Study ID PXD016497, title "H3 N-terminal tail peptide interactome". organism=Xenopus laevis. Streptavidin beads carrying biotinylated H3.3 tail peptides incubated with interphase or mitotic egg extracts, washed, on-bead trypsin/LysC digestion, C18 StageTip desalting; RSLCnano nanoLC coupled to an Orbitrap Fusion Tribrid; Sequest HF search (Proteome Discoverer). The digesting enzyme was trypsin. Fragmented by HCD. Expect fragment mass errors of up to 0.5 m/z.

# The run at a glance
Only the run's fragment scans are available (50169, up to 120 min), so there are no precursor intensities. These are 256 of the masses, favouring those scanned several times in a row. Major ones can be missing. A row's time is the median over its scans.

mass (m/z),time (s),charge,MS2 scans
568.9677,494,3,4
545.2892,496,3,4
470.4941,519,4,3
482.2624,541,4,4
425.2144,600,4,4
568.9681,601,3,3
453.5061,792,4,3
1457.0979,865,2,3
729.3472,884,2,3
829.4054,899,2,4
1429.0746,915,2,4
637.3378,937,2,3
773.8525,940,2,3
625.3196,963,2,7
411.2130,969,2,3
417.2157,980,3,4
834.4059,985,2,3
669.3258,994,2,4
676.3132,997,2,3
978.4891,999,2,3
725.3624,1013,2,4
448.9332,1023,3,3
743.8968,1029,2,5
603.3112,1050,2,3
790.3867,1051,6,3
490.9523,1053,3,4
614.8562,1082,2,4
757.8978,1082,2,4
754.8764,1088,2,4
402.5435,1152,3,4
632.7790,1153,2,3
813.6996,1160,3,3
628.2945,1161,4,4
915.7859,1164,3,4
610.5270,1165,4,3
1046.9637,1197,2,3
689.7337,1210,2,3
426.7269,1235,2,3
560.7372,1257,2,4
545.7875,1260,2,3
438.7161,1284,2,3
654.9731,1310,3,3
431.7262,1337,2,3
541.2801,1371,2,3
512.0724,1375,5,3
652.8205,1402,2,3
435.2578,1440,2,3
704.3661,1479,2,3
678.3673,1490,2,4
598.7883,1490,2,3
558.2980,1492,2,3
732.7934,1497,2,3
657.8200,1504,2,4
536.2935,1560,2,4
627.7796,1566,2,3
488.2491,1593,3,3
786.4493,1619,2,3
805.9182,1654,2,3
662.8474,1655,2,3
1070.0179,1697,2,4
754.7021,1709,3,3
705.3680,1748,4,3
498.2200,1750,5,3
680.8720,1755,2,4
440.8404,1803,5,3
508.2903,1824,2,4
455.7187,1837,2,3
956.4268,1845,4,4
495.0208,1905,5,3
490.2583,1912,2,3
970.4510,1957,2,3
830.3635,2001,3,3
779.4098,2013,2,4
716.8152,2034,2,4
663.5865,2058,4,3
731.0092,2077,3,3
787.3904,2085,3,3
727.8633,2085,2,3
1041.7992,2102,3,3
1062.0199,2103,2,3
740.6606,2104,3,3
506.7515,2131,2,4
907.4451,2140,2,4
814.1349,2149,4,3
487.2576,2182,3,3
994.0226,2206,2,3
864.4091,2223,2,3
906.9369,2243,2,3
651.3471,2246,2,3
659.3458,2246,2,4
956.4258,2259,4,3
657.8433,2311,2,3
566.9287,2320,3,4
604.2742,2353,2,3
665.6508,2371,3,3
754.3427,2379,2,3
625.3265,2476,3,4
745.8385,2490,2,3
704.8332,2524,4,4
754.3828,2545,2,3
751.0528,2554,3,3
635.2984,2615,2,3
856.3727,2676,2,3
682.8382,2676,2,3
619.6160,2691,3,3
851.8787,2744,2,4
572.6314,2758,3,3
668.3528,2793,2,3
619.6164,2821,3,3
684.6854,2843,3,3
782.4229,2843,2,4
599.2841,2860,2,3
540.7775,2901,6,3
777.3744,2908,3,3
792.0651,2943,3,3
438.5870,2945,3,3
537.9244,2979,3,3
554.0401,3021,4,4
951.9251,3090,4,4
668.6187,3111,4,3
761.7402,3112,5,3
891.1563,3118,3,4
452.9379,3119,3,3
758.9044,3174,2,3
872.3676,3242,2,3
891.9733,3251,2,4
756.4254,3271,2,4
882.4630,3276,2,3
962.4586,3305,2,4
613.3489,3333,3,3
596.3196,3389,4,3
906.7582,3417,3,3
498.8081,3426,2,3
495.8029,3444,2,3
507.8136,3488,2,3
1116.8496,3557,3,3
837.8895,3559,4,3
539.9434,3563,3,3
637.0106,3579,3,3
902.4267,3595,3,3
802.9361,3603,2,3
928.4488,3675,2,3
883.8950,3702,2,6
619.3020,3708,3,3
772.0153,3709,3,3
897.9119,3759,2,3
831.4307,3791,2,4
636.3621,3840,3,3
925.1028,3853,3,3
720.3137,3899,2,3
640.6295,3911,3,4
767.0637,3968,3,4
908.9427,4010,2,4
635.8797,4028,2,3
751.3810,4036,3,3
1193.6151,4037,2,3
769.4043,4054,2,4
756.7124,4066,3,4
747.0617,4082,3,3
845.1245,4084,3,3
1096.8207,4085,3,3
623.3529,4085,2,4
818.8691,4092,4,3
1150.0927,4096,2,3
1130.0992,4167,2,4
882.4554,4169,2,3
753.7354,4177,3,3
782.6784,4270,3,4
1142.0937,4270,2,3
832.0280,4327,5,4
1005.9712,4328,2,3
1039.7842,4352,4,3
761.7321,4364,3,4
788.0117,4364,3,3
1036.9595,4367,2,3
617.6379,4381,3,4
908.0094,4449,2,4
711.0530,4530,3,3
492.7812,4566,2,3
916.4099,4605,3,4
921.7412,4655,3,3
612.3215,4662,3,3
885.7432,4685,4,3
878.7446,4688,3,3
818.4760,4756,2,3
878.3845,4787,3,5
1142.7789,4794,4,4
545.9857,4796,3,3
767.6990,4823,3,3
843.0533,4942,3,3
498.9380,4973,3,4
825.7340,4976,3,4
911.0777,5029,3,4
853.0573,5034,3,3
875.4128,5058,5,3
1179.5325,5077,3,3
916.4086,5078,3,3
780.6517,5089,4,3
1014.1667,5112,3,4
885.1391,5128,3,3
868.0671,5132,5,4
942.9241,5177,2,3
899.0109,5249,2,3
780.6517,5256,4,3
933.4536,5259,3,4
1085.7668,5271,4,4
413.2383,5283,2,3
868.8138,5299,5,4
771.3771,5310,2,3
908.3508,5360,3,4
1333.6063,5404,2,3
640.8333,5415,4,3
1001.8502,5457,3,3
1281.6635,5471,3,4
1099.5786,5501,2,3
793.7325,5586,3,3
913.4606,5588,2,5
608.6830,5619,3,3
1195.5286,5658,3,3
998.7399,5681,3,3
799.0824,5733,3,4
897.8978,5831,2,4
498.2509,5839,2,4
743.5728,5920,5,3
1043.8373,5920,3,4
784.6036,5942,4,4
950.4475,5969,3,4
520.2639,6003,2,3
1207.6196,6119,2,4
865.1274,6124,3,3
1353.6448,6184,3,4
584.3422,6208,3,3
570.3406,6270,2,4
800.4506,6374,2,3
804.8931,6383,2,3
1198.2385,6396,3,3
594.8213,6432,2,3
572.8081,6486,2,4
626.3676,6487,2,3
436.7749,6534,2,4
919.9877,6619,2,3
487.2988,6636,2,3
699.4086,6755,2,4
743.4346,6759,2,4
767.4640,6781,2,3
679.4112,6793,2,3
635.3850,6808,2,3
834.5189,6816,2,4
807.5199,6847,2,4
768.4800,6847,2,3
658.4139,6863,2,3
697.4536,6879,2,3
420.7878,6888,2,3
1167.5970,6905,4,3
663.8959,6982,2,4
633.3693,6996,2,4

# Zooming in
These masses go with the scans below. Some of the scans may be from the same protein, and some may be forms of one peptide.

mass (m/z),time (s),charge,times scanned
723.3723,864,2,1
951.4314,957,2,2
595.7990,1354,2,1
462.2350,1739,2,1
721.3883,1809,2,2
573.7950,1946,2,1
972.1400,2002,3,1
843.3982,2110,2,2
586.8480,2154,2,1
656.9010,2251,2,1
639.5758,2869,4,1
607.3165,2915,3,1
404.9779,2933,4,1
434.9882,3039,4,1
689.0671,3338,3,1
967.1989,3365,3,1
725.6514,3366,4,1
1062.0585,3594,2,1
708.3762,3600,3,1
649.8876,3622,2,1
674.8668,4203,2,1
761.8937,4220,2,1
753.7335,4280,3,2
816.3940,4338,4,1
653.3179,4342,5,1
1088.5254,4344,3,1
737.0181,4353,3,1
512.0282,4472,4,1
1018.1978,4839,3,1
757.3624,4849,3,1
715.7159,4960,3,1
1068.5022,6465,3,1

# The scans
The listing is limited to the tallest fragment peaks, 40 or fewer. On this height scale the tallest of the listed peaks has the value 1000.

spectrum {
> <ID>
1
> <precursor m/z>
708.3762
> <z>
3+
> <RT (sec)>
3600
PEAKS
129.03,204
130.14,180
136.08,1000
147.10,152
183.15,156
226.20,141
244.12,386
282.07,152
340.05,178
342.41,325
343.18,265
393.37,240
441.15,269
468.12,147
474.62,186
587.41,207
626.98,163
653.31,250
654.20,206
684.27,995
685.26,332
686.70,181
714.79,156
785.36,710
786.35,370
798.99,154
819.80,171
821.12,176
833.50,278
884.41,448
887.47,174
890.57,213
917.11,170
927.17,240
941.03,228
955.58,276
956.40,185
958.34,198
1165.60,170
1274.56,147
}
Interpreted peaks: y1 +K (147.10), y2 +P (244.12), y5 +SQQ (587.41), y6 +P (684.27), y7 +T (785.36), y7^2+ (393.37), y8 +V (884.41), y9 +A (955.58), y11 +PL (1165.60), b8 (887.47), b9 +A (958.34), y1-H2O (129.03), y2-H2O (226.20), Y immonium (136.08), y6 iso1 (685.26), y7 iso1 (786.35), y9 iso1 (956.40)
Sequence: AAYPELQNAPLAVTPSQQPK (0.90)
From: Arginine--tRNA ligase, cytoplasmic (rars1.S, A0A1L8GVE9)

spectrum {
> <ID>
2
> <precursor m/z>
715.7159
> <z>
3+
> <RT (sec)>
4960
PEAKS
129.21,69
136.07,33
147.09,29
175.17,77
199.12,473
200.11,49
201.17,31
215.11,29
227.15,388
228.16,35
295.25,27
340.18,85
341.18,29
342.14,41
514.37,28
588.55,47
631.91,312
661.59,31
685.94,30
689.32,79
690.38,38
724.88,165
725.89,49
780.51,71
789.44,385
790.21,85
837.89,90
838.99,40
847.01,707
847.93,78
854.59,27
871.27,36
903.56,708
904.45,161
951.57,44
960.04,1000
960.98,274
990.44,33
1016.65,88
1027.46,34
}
Interpreted peaks: y1 +R (175.17), y11^2+ (588.55), y12^2+ +S (631.91), y13^2+ +D (689.32), y14^2+ +A (724.88), y15^2+ +E (789.44), y16^2+ +D (847.01), y17^2+ +L (903.56), y18^2+ +I (960.04), y19^2+ +I (1016.65), b2 +II (227.15), b3 +I (340.18), y16-H2O^2+ (837.89), a2 (199.12)
Sequence: IIILDEADSMTSAAQAALRR (0.99)
From: Replication factor C subunit 4 (rfc4.L, Q76LD2)

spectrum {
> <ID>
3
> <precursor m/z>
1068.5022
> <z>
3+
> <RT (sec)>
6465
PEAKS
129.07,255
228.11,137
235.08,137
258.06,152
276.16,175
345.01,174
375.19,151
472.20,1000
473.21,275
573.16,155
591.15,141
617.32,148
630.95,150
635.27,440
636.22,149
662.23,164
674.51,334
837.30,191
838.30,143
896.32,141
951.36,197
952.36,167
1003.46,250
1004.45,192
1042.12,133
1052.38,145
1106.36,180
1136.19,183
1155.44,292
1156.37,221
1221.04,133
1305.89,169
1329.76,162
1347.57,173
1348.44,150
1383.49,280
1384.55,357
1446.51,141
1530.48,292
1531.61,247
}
Interpreted peaks: y2 +EK (276.16), y3 +V (375.19), y4 +P (472.20), y5 +Y (635.27), y7 +SD (837.30), y8 +N (951.36), y10 +GF (1155.44), y13 +GGN (1383.49), y14 +F (1530.48), b2 +AY (235.08), b6 (591.15), b7 +A (662.23), b10 +NQV (1003.46), b14 (1347.57), b14^2+ (674.51), b15 +V (1446.51), y1-H2O (129.07), y2-H2O (258.06), y5-H2O (617.32), b4-H2O (345.01), b6-H2O (573.16), y4 iso1 (473.21), y5 iso1 (636.22), b10 iso1 (1004.45), y10 iso1 (1156.37), b14 iso1 (1348.44), y14 iso1 (1531.61)
Sequence: AYAGDIANQVASDAVQVFGGNGFNSDYPVEK (0.99)
From: Medium-chain specific acyl-CoA dehydrogenase, mitochondrial (acadm.L, Q6DEB8)

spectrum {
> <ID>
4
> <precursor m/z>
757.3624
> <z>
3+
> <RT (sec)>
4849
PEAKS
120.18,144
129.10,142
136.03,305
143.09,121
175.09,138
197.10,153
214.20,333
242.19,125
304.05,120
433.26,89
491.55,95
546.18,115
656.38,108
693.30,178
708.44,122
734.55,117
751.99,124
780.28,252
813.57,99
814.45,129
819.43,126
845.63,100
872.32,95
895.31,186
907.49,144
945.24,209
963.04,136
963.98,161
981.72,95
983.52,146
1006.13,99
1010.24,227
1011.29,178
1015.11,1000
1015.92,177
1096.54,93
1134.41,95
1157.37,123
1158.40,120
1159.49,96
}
Interpreted peaks: y1 +R (175.09), y2 +E (304.05), y3 +E (433.26), y4 +I (546.18), y5 +F (693.30), y6 +S (780.28), y7 +D (895.31), y8 +D (1010.24), y9 +F (1157.37), y17^2+ (1015.11), b2 +QL (242.19), b7 (814.45), y17-H2O^2+ (1006.13), a2 (214.20), F immonium (120.18), y8 iso1 (1011.29)
Sequence: QLPFRGDEGIFDDSFIEER (0.99)
From: a variant or close relative of PX domain-containing protein (XELAEV_18038681mg, A0A974H7I7)

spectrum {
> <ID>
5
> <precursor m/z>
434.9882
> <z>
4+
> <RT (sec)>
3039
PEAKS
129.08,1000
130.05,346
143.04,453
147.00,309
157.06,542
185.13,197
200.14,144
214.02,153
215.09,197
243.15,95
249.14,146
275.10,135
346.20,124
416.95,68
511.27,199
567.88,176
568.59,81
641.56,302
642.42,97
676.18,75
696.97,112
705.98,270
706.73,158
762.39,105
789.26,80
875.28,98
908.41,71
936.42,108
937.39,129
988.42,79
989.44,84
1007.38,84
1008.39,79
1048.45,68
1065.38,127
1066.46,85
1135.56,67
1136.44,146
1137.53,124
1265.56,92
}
Interpreted peaks: y1 +K (147.00), y2 +K (275.10), y3 +A (346.20), y8^2+ (511.27), y9^2+ +L (567.88), y10^2+ +F (641.56), y11^2+ +E (705.98), y12^2+ +L (762.39), b2 +AA (143.04), b3 +A (214.02), y1-H2O (129.08)
Sequence: AAALEFLNRFEEAKK (0.99)
From: Stress-induced-phosphoprotein 1 (stip1, Q7ZWU1)

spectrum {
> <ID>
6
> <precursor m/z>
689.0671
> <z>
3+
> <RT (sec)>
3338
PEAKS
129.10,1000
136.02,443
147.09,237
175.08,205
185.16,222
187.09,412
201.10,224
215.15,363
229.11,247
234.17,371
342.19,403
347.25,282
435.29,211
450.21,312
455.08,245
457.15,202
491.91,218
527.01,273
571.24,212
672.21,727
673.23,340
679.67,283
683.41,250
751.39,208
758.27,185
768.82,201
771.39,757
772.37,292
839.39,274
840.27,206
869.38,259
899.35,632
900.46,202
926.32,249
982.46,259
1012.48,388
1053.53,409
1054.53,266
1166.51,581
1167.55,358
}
Interpreted peaks: y1 +R (175.08), y4 +PNA (457.15), y5 +N (571.24), y6 +T (672.21), y7 +V (771.39), y8 +K (899.35), y8^2+ (450.21), y9 +I (1012.48), y17^2+ (926.32), b2 +TI (215.15), b8 (869.38), b8^2+ (435.29), b9^2+ +L (491.91), b10 +A (1053.53), b10^2+ (527.01), b11 +I (1166.51), y3-H2O (342.19), a2 (187.09), y4^2+ or y2-NH3 (229.11), b9 or y18^2+ (982.46), y6 iso1 (673.23), y7 iso1 (772.37), y8 iso1 (900.46), b10 iso1 (1054.53), b11 iso1 (1167.55)
Sequence: TIVERAAQLAIKVTNPNAR (0.99)
From: 60S ribosomal protein L32 (XELAEV_18023939mg, A0A974D5Y4)

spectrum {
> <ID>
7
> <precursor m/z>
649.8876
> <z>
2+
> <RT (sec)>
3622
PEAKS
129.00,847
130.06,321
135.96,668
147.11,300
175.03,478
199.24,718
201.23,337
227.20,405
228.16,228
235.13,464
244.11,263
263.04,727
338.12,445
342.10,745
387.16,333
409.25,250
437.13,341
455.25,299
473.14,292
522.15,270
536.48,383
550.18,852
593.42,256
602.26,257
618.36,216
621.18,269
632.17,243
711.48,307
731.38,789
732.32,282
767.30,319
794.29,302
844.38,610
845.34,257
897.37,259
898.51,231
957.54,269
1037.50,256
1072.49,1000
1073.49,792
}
Interpreted peaks: y1 +R (175.03), y4 +GLK (473.14), y5 +E (602.26), y6 +E (731.38), y7 +L (844.38), y8 +L (957.54), y9 +D (1072.49), y10^2+ +I (593.42), b2 +LI (227.20), b3 +D (342.10), b4 +L (455.25), b4-H2O (437.13), a2 (199.24), y6 iso1 (732.32), y7 iso1 (845.34), y9 iso1 (1073.49)
Sequence: LIDLLEEGLKR (0.99)
From: Arginine--tRNA ligase, cytoplasmic (rars1.S, A0A1L8GVE9)

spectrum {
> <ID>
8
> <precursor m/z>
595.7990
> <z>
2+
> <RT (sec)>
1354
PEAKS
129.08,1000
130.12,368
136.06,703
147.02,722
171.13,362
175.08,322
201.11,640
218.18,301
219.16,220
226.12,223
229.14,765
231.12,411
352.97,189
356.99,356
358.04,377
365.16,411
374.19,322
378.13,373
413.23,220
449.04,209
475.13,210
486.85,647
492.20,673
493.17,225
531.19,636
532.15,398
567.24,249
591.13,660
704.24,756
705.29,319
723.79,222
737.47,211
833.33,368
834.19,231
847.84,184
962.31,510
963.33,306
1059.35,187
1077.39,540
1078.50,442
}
Interpreted peaks: y1 +K (147.02), y4 +SSG (378.13), y5 +N (492.20), y6 +V (591.13), y7 +L (704.24), y7^2+ (352.97), y8 +E (833.33), y9 +E (962.31), y10 +D (1077.39), b2 +ID (229.14), b3 +E (358.04), b4 +E (486.85), y1-H2O (129.08), y5-NH3 (475.13), y10-H2O (1059.35), a2 (201.11), y5 iso1 (493.17), y7 iso1 (705.29), y8 iso1 (834.19), y9 iso1 (963.33), y10 iso1 (1078.50)
Sequence: IDEELVNSSGK (0.99)
From: Proliferation-associated SNF2-like protein (XELAEV_18034801mg, A0A974HBG5)

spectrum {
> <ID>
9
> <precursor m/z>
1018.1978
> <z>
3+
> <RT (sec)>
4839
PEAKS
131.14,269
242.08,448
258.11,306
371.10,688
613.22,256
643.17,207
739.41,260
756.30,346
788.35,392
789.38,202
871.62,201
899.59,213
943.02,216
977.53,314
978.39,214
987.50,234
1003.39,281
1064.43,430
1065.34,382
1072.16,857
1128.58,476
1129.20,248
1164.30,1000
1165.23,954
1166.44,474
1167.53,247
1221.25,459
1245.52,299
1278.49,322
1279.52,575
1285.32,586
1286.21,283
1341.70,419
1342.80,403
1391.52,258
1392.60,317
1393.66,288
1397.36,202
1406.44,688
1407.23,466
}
Interpreted peaks: y8 (788.35), y10 +SQ (1003.39), y21^2+ (1072.16), y22^2+ +L (1128.58), y23^2+ +A (1164.30), y25^2+ +EI (1285.32), y26^2+ +L (1341.70), y27^2+ +E (1406.44), b2 +IQ (242.08), b3 +E (371.10), b5 +LE (613.22), y6-NH3 (643.17), y27-H2O^2+ (1397.36), y8 iso1 (789.38)
Sequence: IQELEIALGLRNPSGEEEASQGAVEALTK (0.90)
From: Kinesin-like protein (XB5953084.L, A0A8J0VK45)

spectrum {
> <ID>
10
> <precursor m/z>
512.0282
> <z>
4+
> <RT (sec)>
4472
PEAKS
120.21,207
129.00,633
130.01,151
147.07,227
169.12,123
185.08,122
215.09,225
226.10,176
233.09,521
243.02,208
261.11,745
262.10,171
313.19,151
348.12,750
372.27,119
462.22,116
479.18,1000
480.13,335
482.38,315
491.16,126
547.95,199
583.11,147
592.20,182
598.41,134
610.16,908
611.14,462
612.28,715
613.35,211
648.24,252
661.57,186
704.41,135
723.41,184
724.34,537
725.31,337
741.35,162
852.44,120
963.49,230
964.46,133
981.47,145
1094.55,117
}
Interpreted peaks: y1 +K (147.07), y3 +SN (348.12), y4 +M (479.18), y5 +M (610.16), y6 +L (723.41), y11^2+ (661.57), b6 (724.34), b7 +K (852.44), b8 +E (981.47), b8^2+ (491.16), b9 +L (1094.55), b9^2+ (547.95), b10^2+ +E (612.28), y1-H2O (129.00), y4-NH3 (462.22), y5-H2O (592.20), b8-H2O (963.49), b8-H2O^2+ (482.38), a2 (233.09), b2-H2O or y2-H2O (243.02), y2 or b2 (261.11), y4 iso1 (480.13), y5 iso1 (611.14), b8-H2O iso1 (964.46)
Sequence: FLVHNIKELEVLMMSNK (0.99)
From: 60S ribosomal protein L32 (XELAEV_18023939mg, A0A974D5Y4)

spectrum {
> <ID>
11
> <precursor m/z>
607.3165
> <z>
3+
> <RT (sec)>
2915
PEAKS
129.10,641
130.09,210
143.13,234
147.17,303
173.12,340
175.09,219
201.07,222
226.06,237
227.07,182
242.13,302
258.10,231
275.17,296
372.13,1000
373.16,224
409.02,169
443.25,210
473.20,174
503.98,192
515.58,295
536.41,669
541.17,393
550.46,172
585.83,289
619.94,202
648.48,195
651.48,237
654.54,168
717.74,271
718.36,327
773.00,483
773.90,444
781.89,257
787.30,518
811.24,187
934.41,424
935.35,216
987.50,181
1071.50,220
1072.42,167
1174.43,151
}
Interpreted peaks: y1 +K (147.17), y3 +GA (275.17), y4 +P (372.13), y5 +A (443.25), y9 (787.30), y10 +F (934.41), y11 +H (1071.50), y11^2+ (536.41), y12^2+ +V (585.83), y14^2+ +YT (718.36), y15^2+ +Q (781.89), b3 +SGL (258.10), y1-H2O (129.10), y2-NH3 (201.07), y15-H2O^2+ or b15^2+ (773.00), y4 iso1 (373.16), y10 iso1 (935.35), y11 iso1 (1072.42)
Sequence: SGLQYTVHFGSSLAPGAK (0.99)
From: Dolichyl-diphosphooligosaccharide--protein glycosyltransferase subunit 1 (rpn1.S, Q7ZX69)

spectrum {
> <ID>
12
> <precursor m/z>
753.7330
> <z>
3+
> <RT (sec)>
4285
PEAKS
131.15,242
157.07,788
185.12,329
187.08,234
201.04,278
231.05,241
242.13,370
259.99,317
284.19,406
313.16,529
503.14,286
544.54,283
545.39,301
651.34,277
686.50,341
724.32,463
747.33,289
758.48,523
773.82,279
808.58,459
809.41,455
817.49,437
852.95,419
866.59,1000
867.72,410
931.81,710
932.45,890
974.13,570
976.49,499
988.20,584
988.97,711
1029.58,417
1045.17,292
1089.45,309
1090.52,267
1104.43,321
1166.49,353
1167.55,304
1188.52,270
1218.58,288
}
Interpreted peaks: y8 (976.49), y9 +Q (1104.43), y12^2+ +TEL (724.32), y13^2+ +V (773.82), y14^2+ +S (817.49), y14^3+ (545.39), y15^2+ +A (852.95), y17^2+ +LE (974.13), b2 +AI (185.12), b3 +Q (313.16), a2 (157.07)
Sequence: AIQLEASVTELQTELDQSRK (0.90)
From: Kinesin-like protein (XB5953084.L, A0A8J0VK45)

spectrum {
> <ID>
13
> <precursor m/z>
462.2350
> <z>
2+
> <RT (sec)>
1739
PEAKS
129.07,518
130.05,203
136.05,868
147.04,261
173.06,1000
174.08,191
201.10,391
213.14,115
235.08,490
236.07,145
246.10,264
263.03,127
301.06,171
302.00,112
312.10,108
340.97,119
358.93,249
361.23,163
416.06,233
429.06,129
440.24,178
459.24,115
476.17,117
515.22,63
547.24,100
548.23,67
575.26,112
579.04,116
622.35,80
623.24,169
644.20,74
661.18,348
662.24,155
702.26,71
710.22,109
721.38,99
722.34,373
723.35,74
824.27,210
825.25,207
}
Interpreted peaks: y1 +K (147.04), y2 +V (246.10), y3 +D (361.23), y4 +W (547.24), y5 +N (661.18), y6 +Y (824.27), b2 +VY (263.03), y1-H2O (129.07), y5-NH3 (644.20), a2 (235.08), Y immonium (136.05), y5 iso1 (662.24)
Sequence: VYNWDVK (0.95)
From: Prefoldin subunit 3 (XELAEV_18038786mg, A0A974H786)

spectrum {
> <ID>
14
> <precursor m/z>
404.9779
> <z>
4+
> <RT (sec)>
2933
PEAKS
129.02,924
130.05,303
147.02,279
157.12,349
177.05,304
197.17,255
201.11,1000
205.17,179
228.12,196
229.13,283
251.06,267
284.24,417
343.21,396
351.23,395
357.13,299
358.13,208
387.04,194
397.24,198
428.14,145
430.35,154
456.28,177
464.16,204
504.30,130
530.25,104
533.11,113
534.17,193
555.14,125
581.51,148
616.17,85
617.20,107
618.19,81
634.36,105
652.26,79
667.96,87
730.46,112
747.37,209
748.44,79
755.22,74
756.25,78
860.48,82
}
Interpreted peaks: y1 +K (147.02), y2 +H (284.24), y3 +L (397.24), y4 +H (534.17), y6 +NV (747.37), y7 +I (860.48), y8^2+ +F (504.30), y9^2+ +G (533.11), y10^2+ +P (581.51), b5 (456.28), y1-H2O (129.02), y6-NH3 (730.46), b2-H2O (197.17), y6 iso1 (748.44)
Sequence: VDIAGPGFINVHLHK (0.99)
From: Arginine--tRNA ligase, cytoplasmic (rars1.S, A0A1L8GVE9)

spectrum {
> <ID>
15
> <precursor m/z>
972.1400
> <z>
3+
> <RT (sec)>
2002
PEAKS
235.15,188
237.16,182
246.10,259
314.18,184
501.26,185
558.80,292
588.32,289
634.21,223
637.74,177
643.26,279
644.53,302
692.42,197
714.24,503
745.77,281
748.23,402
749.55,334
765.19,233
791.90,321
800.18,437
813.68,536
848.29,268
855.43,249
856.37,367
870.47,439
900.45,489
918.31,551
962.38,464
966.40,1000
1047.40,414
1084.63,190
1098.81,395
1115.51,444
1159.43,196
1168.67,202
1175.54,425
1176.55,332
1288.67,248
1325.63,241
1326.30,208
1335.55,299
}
Interpreted peaks: y2 +AR (246.10), y6 (748.23), y8 +GL (918.31), y9 +E (1047.40), y10 +K (1175.54), y10^2+ (588.32), y11 +L (1288.67), y16^2+ (900.45), y23^2+ (1325.63), b9 (1115.51), b12^2+ +PTN (714.24), b13^2+ +A (749.55), b14^2+ +Q (813.68), b15^2+ +L (870.47), b23^2+ (1335.55), a2 (237.16), precursor-H2O^3+ (966.40), y10 iso1 (1176.55)
Sequence: TYEEGLRHEPTNAQLKEGLQNMEAR (0.90)
From: Stress-induced-phosphoprotein 1 (stip1, Q7ZWU1)

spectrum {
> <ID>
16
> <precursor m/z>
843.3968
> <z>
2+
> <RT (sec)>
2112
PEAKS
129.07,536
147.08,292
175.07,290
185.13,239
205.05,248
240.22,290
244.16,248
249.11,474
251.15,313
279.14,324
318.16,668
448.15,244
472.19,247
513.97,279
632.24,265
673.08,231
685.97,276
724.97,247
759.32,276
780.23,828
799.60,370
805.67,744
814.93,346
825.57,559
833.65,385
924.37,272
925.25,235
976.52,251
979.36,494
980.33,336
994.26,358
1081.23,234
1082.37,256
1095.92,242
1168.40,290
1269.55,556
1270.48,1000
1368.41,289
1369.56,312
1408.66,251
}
Interpreted peaks: y1 +K (147.08), y4 +TEA (448.15), y10 (994.26), y11 +S (1081.23), y12 +S (1168.40), y13 +T (1269.55), y14 +V (1368.41), b2 +FG (205.05), b3 +I (318.16), y1-H2O (129.07)
Sequence: FGIVTSSASGTDDTEAK (0.99)
From: SAP domain containing ribonucleoprotein S homeolog isoform X1 (sarnp.S, A0A8J0UHN8)

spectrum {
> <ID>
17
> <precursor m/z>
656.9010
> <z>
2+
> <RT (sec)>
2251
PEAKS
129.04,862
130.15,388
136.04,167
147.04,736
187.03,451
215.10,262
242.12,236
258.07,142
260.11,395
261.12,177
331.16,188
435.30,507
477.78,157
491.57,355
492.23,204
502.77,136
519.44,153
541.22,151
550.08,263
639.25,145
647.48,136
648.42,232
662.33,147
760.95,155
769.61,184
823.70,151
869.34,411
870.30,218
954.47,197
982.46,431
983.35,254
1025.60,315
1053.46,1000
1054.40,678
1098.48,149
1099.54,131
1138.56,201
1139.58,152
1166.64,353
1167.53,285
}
Relative to scan 6, this peptide measures about 752.39 Da lighter. Recurring here: that scan's b2, b8, b8^2+, b10 and b11. Moved by the same mass, divided by the ion's charge: that scan's y8 to 147.04 (y1 here), y9 to 260.11 (y2 here), y17^2+ to 550.08 (y10^2+ here).
Interpreted peaks: y1 +K (147.04), y2 +I (260.11), y3 +A (331.16), y10 (1098.48), y10^2+ (550.08), b2 +TI (215.10), b8 (869.34), b8^2+ (435.30), b9 +L (982.46), b10 +A (1053.46), b11 +I (1166.64), y1-H2O (129.04), y2-H2O (242.12), a2 (187.03), a9 (954.47), b8 iso1 (870.30), b9 iso1 (983.35), b10 iso1 (1054.40), y10 iso1 (1099.54), b11 iso1 (1167.53)
Sequence: TIVERAAQLAIK (0.99)
From: 60S ribosomal protein L32 (XELAEV_18023939mg, A0A974D5Y4)

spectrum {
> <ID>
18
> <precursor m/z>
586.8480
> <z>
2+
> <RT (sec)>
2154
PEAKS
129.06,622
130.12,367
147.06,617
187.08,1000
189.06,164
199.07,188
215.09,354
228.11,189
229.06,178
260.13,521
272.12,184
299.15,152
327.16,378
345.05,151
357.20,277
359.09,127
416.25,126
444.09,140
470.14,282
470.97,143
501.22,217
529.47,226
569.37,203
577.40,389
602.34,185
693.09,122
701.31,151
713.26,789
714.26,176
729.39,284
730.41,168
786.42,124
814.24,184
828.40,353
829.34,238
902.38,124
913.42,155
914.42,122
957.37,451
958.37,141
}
Interpreted peaks: y1 +K (147.06), y2 +L (260.13), y3 +V (359.09), y6 +KEI (729.39), y7 +V (828.40), y9^2+ +TQ (529.47), b3 +DTQ (345.05), b4 +V (444.09), b6 +KE (701.31), b7 +I (814.24), b8 +V (913.42), y1-H2O (129.06), b2-H2O (199.07), a2 (189.06), precursor-H2O^2+ (577.40), y6 iso1 (730.41), y7 iso1 (829.34)
Sequence: DTQVKEIVLK (0.99)
From: Dolichyl-diphosphooligosaccharide--protein glycosyltransferase subunit 1 (rpn1.S, Q7ZX69)

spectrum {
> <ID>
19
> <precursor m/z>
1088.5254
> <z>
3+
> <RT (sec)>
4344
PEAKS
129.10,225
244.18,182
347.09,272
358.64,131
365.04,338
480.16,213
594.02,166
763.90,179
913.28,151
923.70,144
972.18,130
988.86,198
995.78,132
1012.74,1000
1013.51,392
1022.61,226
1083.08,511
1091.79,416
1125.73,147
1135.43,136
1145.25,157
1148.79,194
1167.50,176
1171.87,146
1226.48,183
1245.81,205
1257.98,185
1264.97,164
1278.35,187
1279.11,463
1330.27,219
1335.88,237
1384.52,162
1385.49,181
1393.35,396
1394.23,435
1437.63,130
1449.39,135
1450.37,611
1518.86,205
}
Interpreted peaks: y4 (480.16), y8 (972.18), y9 +Y (1135.43), y11 +LH (1385.49), y19^2+ (1148.79), y22^2+ +NPY (1335.88), y23^2+ +D (1393.35), y24^2+ +L (1449.39), y25^3+ +H (1012.74), b3 +NIH (365.04), b17^2+ (995.78), b3-H2O (347.09), a10 (1167.50), a12 (1437.63), b21^2+ or y21^2+ (1278.35), y23-NH3^2+ or y23-H2O^2+ (1384.52)
Sequence: NIHLDNPYDINRAPDELHYTYLDTFGR at M+1 (0.85)
From: Dolichyl-diphosphooligosaccharide--protein glycosyltransferase subunit 1 (rpn1.S, Q7ZX69)

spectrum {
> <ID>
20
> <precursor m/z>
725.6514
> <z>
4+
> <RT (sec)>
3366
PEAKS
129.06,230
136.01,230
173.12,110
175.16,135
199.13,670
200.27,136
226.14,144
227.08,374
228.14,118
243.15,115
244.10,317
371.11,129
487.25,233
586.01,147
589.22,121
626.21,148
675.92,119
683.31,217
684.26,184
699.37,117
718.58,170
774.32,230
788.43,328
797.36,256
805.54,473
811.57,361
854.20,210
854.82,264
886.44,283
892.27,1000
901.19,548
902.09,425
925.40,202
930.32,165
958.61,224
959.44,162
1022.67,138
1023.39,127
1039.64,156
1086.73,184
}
Interpreted peaks: y1 +R (175.16), y4 +IAQ (487.25), y4^2+ (244.10), y6 +PV (683.31), y7 +N (797.36), y8 +K (925.40), y14^2+ (788.43), y16^2+ +PQ (901.19), y17^2+ +D (958.61), y18^2+ +K (1022.67), y19^2+ +Q (1086.73), b2 +LI (227.08), a2 (199.13)
Sequence: LILEQMQKDPQALSEHLKNPVIAQR (0.99)
From: a variant or close relative of Stress-induced-phosphoprotein 1 (stip1, Q7ZWU1)

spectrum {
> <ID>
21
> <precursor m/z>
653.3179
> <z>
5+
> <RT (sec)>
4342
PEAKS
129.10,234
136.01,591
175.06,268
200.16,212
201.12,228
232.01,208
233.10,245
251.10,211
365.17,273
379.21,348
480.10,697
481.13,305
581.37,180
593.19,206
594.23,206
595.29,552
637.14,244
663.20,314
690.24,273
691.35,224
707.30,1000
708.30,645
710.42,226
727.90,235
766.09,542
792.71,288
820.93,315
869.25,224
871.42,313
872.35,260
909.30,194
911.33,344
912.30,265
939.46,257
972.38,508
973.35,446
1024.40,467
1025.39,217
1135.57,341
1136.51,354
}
Interpreted peaks: y1 +R (175.06), y2 +G (232.01), y3 +F (379.21), y4 +T (480.10), y5 +D (595.29), y6 +L (708.30), y7 +Y (871.42), y8 +T (972.38), y9 +Y (1135.57), y18^3+ (727.90), y19^3+ +D (766.09), b3 +NIH (365.17), b5 +LD (593.19), b6 +N (707.30), a2 (200.16), b16^2+ or a8 (939.46), Y immonium (136.01), y4 iso1 (481.13)
Sequence: NIHLDNPYDINRAPDELHYTYLDTFGR (0.99)
From: Dolichyl-diphosphooligosaccharide--protein glycosyltransferase subunit 1 (rpn1.S, Q7ZX69)

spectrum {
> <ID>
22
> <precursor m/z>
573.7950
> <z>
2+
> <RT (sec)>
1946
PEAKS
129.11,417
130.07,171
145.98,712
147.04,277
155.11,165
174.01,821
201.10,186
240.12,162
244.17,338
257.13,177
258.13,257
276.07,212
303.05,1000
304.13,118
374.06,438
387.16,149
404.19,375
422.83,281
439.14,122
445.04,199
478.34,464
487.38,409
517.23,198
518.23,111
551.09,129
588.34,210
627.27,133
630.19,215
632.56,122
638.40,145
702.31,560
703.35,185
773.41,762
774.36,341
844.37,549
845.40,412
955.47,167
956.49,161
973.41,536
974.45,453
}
Interpreted peaks: y1 +K (147.04), y2 +E (276.07), y3 +K (404.19), y4 +L (517.23), y5 +A (588.34), y6 +N (702.31), y7 +A (773.41), y8 +A (844.37), y8^2+ (422.83), y9 +E (973.41), y9^2+ (487.38), b1 +[+42.0106]-M (174.01), b2 +E (303.05), b3 +A (374.06), b4 +A (445.04), b6 +NA (630.19), y1-H2O (129.11), y2-H2O (258.13), y9-H2O (955.47), a1 (145.98), y3-NH3 or y7^2+ (387.16), y6 iso1 (703.35), y7 iso1 (774.36)
Sequence: [+42.0106]-MEAANALKEK (0.99)
From: Stress-induced-phosphoprotein 1 (stip1, Q7ZWU1)

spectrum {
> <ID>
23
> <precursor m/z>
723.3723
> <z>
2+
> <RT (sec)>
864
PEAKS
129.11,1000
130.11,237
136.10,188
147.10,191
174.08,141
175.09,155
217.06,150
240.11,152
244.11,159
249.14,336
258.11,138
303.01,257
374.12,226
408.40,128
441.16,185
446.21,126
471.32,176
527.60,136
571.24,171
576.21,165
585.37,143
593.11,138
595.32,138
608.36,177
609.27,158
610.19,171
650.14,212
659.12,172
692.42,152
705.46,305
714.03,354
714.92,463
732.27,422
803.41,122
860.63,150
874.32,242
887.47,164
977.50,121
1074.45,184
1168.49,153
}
Compared with scan 22, this peptide measures about 299.15 Da heavier. Shared peaks include that scan's b1, b2, b3 and y1. Shifted by that mass: that scan's y5 to 887.47 (y8 here).
Interpreted peaks: y1 +K (147.10), y4 +KGN (446.21), y8 (887.47), b1 +[+42.0106]-M (174.08), b2 +E (303.01), b3 +A (374.12), y1-H2O (129.11), y2-NH3 (244.11), b11-NH3 (1168.49), precursor-H2O^2+ (714.03)
Sequence: [+42.0106]-MEAANALKEKGNK (0.85)
From: Stress-induced-phosphoprotein 1 (stip1, Q7ZWU1)

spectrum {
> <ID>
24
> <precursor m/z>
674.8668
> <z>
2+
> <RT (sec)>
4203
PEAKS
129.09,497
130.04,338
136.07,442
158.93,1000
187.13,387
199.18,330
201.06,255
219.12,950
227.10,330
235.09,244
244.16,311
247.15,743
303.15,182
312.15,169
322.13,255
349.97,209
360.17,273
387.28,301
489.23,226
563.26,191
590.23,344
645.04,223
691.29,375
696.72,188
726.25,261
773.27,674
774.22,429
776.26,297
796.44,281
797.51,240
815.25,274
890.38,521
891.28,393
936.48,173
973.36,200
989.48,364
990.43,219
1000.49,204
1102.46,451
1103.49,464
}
Interpreted peaks: y3 +GVK (303.15), y5 +GE (489.23), y6 +T (590.23), y7 +W (776.26), y8 +N (890.38), y9 +V (989.48), y10 +L (1102.46), b2 +FV (247.15), b3 +L (360.17), b10 (1103.49), y1-H2O (129.09), a2 (219.12), W immonium (158.93), y9 iso1 (990.43)
Sequence: FVLVNWTGEGVK (0.99)
From: Drebrin-like protein A (dbnl-a, Q7ZXQ9)

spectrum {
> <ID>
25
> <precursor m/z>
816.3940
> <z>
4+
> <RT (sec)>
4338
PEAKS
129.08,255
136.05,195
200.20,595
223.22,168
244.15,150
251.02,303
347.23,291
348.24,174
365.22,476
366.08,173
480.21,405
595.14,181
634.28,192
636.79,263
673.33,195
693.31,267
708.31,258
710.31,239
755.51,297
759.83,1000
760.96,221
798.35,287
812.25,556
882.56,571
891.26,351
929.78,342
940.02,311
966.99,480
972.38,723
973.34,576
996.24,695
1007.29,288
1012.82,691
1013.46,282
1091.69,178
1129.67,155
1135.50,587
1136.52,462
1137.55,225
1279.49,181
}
The same neutral mass as scan 21, at another charge and at about the same time. The peaks in common include scan 21's b3, y4, y5, y6, y8 and y9.
Interpreted peaks: y4 (480.21), y5 +D (595.14), y6 +L (708.31), y8 +TY (972.38), y9 +Y (1135.50), y10^2+ +H (636.79), y11^2+ +L (693.31), y24^3+ (966.99), y25^3+ +H (1012.82), b3 +NIH (365.22), b17^2+ (996.24), b18^3+ +H (710.31), b20^3+ +YT (798.35), b3-H2O (347.23), b13-H2O^2+ (759.83), a2 (200.20), Y immonium (136.05), y9 iso1 (1136.52)
Sequence: NIHLDNPYDINRAPDELHYTYLDTFGR (0.90)
From: Dolichyl-diphosphooligosaccharide--protein glycosyltransferase subunit 1 (rpn1.S, Q7ZX69)

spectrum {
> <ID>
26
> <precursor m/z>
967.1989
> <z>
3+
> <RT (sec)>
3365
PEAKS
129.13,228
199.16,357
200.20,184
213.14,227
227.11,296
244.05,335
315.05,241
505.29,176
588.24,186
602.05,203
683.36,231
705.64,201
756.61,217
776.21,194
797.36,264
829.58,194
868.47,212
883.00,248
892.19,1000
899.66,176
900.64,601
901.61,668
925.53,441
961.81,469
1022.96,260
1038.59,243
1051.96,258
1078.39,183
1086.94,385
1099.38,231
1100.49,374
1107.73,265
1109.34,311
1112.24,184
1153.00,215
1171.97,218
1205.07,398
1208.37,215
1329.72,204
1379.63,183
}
Same neutral mass as scan 20, in a different charge state and at about the same time. Shared peaks include scan 20's b2, y4^2+, y6, y7, y8, y18^2+ and y19^2+.
Interpreted peaks: y4^2+ (244.05), y6 +PV (683.36), y7 +N (797.36), y8 +K (925.53), y9 +L (1038.59), y10^2+ +H (588.24), y16^2+ (900.64), y18^2+ +KD (1022.96), y19^2+ +Q (1086.94), b2 +LI (227.11), b9 (1099.38), b18^2+ (1051.96), b19^2+ +N (1109.34), a2 (199.16), y23^3+ or y16-H2O^2+ (892.19), b19-H2O^2+ or b19-NH3^2+ (1100.49)
Sequence: LILEQMQKDPQALSEHLKNPVIAQR (0.90)
From: a variant or close relative of Stress-induced-phosphoprotein 1 (stip1, Q7ZWU1)

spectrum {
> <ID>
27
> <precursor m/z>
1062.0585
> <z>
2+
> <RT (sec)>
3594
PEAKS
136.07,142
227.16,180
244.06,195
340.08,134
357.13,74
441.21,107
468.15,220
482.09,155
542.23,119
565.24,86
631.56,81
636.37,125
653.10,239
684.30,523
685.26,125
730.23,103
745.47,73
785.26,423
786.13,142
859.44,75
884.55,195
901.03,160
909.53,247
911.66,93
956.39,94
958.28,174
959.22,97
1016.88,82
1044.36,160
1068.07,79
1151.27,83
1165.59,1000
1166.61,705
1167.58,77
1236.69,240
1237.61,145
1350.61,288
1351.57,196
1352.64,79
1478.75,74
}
The same neutral mass as scan 1, at another charge and at about the same time. Recurring here: scan 1's b9, y2, y6, y7, y8 and y11.
Interpreted peaks: y2 +PK (244.06), y6 (684.30), y7 +T (785.26), y8 +V (884.55), y11 +PLA (1165.59), y12 +A (1236.69), y13 +N (1350.61), y14 +Q (1478.75), y17^2+ +PEL (909.53), b9 (958.28), y2-NH3 (227.16), y4-H2O (482.09), a7 (745.47), a8 (859.44), Y immonium (136.07), y6 iso1 (685.26), y7 iso1 (786.13), b9 iso1 (959.22), y11 iso1 (1166.61), y12 iso1 (1237.61), y13 iso1 (1351.57)
Sequence: AAYPELQNAPLAVTPSQQPK (0.90)
From: Arginine--tRNA ligase, cytoplasmic (rars1.S, A0A1L8GVE9)

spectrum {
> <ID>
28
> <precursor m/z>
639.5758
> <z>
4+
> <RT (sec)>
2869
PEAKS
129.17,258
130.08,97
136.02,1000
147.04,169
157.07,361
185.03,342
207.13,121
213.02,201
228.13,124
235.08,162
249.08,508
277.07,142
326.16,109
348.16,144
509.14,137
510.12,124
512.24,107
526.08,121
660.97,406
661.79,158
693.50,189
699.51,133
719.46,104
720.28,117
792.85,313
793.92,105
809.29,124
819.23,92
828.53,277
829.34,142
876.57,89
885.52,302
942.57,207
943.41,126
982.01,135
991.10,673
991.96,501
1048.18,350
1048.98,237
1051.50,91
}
Interpreted peaks: y1 +K (147.04), y4 +SFQ (509.14), y7 +GNE (809.29), y9 +NK (1051.50), y12^2+ +EEK (719.46), y13^2+ +F (792.85), y14^2+ +A (828.53), y16^2+ +DL (942.57), y17^2+ +P (991.10), y17^3+ (660.97), y18^2+ +N (1048.18), b2 +LA (185.03), b3 +Y (348.16), y17-H2O^2+ (982.01), a2 (157.07), Y immonium (136.02)
Sequence: LAYINPDLAFEEKNKGNESFQK (0.99)
From: a variant or close relative of Stress-induced-phosphoprotein 1 (stip1, Q7ZWU1)

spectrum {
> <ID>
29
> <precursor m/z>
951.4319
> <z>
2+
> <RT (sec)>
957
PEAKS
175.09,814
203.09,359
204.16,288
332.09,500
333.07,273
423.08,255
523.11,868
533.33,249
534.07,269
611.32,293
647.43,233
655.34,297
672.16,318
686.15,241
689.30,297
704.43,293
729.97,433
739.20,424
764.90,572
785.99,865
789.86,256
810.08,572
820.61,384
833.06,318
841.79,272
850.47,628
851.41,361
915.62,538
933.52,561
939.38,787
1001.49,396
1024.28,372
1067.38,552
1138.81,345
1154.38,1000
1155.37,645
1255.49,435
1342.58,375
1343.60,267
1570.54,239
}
Interpreted peaks: y4 (523.11), y6 +TD (739.20), y7 +A (810.08), y8 +E (939.38), y9 +K (1067.38), y9^2+ (534.07), y10 +S (1154.38), y11 +T (1255.49), y12 +S (1342.58), y12^2+ (672.16), y14 +LD (1570.54), y14^2+ (785.99), y15^2+ +E (850.47), y16^2+ +M (915.62), b2 +AM (203.09), b3 +E (332.09), b6 +LDS (647.43), y1 or a2 (175.09), y15-H2O^2+ or y15-NH3^2+ (841.79), y10 iso1 (1155.37), y12 iso1 (1343.60)
Sequence: AMELDSTSKEATDGYQR (0.99)
From: Stress-induced-phosphoprotein 1 (stip1, Q7ZWU1)

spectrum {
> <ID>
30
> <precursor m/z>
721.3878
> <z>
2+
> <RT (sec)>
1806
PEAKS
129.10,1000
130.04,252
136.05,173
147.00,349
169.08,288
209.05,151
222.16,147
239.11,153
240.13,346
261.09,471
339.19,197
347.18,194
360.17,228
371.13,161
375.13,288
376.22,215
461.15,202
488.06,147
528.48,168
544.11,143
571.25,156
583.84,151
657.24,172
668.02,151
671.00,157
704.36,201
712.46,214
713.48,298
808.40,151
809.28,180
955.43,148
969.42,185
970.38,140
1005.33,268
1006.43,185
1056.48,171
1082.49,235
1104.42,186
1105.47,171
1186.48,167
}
Interpreted peaks: y1 +K (147.00), y2 +N (261.09), y3 +V (360.17), y7 (808.40), y8 +F (955.43), y9 +T (1056.48), y11^2+ +QE (657.24), b8 (969.42), b9 +I (1082.49), y1-H2O (129.10), b2-H2O (239.11), b2-NH3 (240.13), precursor-H2O^2+ (712.46), Y immonium (136.05), b8 iso1 (970.38)
Sequence: KQETFYTAIVNK (0.99)
From: Proliferation-associated SNF2-like protein (XELAEV_18034801mg, A0A974HBG5)

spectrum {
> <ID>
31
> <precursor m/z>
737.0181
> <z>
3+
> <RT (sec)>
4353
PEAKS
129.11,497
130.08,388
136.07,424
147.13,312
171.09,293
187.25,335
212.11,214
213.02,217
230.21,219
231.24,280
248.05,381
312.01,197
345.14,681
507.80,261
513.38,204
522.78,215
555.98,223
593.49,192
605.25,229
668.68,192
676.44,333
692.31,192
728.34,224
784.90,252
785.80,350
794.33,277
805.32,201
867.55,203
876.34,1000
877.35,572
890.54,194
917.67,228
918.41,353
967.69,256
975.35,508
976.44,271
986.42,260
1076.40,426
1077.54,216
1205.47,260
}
Interpreted peaks: y1 +K (147.13), y2 +T (248.05), y3 +P (345.14), y5 +PY (605.25), y6 +S (692.31), y8 +FF (986.42), y14^2+ (867.55), y15^2+ +T (918.41), y16^2+ +V (967.69), y1-H2O (129.11), y13-H2O^2+ (784.90), b10-H2O (1205.47), Y immonium (136.07)
Sequence: QFVTFEGNHYFFSPYPTK (0.99)
From: Dolichyl-diphosphooligosaccharide--protein glycosyltransferase subunit 1 (rpn1.S, Q7ZX69)

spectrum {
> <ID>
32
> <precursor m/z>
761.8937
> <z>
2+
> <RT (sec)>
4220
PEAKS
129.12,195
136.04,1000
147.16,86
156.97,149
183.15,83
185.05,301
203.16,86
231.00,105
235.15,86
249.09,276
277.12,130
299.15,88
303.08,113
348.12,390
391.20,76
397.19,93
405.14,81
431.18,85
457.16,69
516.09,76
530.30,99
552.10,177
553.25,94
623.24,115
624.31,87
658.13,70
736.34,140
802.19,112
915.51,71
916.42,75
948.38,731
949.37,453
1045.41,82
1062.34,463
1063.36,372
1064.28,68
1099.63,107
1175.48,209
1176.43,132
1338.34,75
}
Against scan 28, this peptide measures about 1032.50 Da lighter. Recurring here: scan 28's b2, b3 and y1.
Interpreted peaks: y1 +K (147.16), y3 +EE (405.14), y4 +F (552.10), y5 +A (623.24), y6 +L (736.34), y8 +PD (948.38), y9 +N (1062.34), y10 +I (1175.48), b2 +LA (185.05), b3 +Y (348.12), y1-H2O (129.12), y9-NH3 (1045.41), a2 (156.97), Y immonium (136.04), y8 iso1 (949.37), y9 iso1 (1063.36), y10 iso1 (1176.43)
Sequence: LAYINPDLAFEEK (0.99)
From: a variant or close relative of Stress-induced-phosphoprotein 1 (stip1, Q7ZWU1)

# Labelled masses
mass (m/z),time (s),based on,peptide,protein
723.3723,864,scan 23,[+42.0106]-MEAANALKEKGNK,stip1
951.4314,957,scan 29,AMELDSTSKEATDGYQR,stip1
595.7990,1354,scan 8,IDEELVNSSGK,Proliferation-associated SNF2-like protein (A0A974HBG5)
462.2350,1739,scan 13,VYNWDVK,Prefoldin subunit 3 (A0A974H786)
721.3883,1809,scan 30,KQETFYTAIVNK,Proliferation-associated SNF2-like protein (A0A974HBG5)
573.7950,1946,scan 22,[+42.0106]-MEAANALKEK,stip1
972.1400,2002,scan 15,TYEEGLRHEPTNAQLKEGLQNMEAR,stip1
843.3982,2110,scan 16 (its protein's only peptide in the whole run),FGIVTSSASGTDDTEAK,sarnp.S (rests on one peptide)
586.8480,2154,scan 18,DTQVKEIVLK,rpn1.S
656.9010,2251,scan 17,TIVERAAQLAIK,60S ribosomal protein L32 (A0A974D5Y4)
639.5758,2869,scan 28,LAYINPDLAFEEKNKGNESFQK,a variant or close relative of stip1
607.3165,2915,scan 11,SGLQYTVHFGSSLAPGAK,rpn1.S
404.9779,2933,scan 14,VDIAGPGFINVHLHK,rars1.S
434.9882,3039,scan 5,AAALEFLNRFEEAKK,stip1
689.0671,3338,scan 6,TIVERAAQLAIKVTNPNAR,60S ribosomal protein L32 (A0A974D5Y4)
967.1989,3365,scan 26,LILEQMQKDPQALSEHLKNPVIAQR,a variant or close relative of stip1
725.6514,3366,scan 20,LILEQMQKDPQALSEHLKNPVIAQR,a variant or close relative of stip1
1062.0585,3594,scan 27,AAYPELQNAPLAVTPSQQPK,rars1.S
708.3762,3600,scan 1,AAYPELQNAPLAVTPSQQPK,rars1.S
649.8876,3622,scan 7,LIDLLEEGLKR,rars1.S
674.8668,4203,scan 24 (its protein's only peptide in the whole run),FVLVNWTGEGVK,dbnl-a (rests on one peptide)
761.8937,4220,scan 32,LAYINPDLAFEEK,a variant or close relative of stip1
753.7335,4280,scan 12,AIQLEASVTELQTELDQSRK,Kinesin-like protein (A0A8J0VK45)
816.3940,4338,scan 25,NIHLDNPYDINRAPDELHYTYLDTFGR,rpn1.S
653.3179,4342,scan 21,NIHLDNPYDINRAPDELHYTYLDTFGR,rpn1.S
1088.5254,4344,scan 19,NIHLDNPYDINRAPDELHYTYLDTFGR at M+1,rpn1.S
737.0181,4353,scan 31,QFVTFEGNHYFFSPYPTK,rpn1.S
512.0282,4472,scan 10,FLVHNIKELEVLMMSNK,60S ribosomal protein L32 (A0A974D5Y4)
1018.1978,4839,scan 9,IQELEIALGLRNPSGEEEASQGAVEALTK,Kinesin-like protein (A0A8J0VK45)
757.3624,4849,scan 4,QLPFRGDEGIFDDSFIEER,a variant or close relative of PX domain-containing protein (A0A974H7I7)
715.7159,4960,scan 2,IIILDEADSMTSAAQAALRR,rfc4.L
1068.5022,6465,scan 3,AYAGDIANQVASDAVQVFGGNGFNSDYPVEK,acadm.L

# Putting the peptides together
- Scans 1, 7, 14 and 27: 3 peptides of Arginine--tRNA ligase, cytoplasmic (rars1.S, A0A1L8GVE9). These scans cover residues 90-109, 154-168 and 462-472 of its 660 residues.
- Scans 5, 15, 20, 22, 23, 26, 28, 29 and 32: 8 peptides of Stress-induced-phosphoprotein 1 (stip1, Q7ZWU1) or of its close relatives.
- Scans 6, 10 and 17: 3 peptides of 60S ribosomal protein L32 (XELAEV_18023939mg, A0A974D5Y4). These scans cover residues 109-125 and 142-160 of its 167 residues.
- Scans 8 and 30: 2 peptides of Proliferation-associated SNF2-like protein (XELAEV_18034801mg, A0A974HBG5). These scans cover residues 473-484 and 593-603 of its 838 residues.
- Scans 9 and 12: 2 peptides of Kinesin-like protein (XB5953084.L, A0A8J0VK45). These scans cover residues 654-682 and 740-759 of its 814 residues.
- Scans 11, 18, 19, 21, 25 and 31: 4 peptides of Dolichyl-diphosphooligosaccharide--protein glycosyltransferase subunit 1 (rpn1.S, Q7ZX69). These scans cover residues 97-114, 140-157, 368-394 and 543-552 of its 595 residues.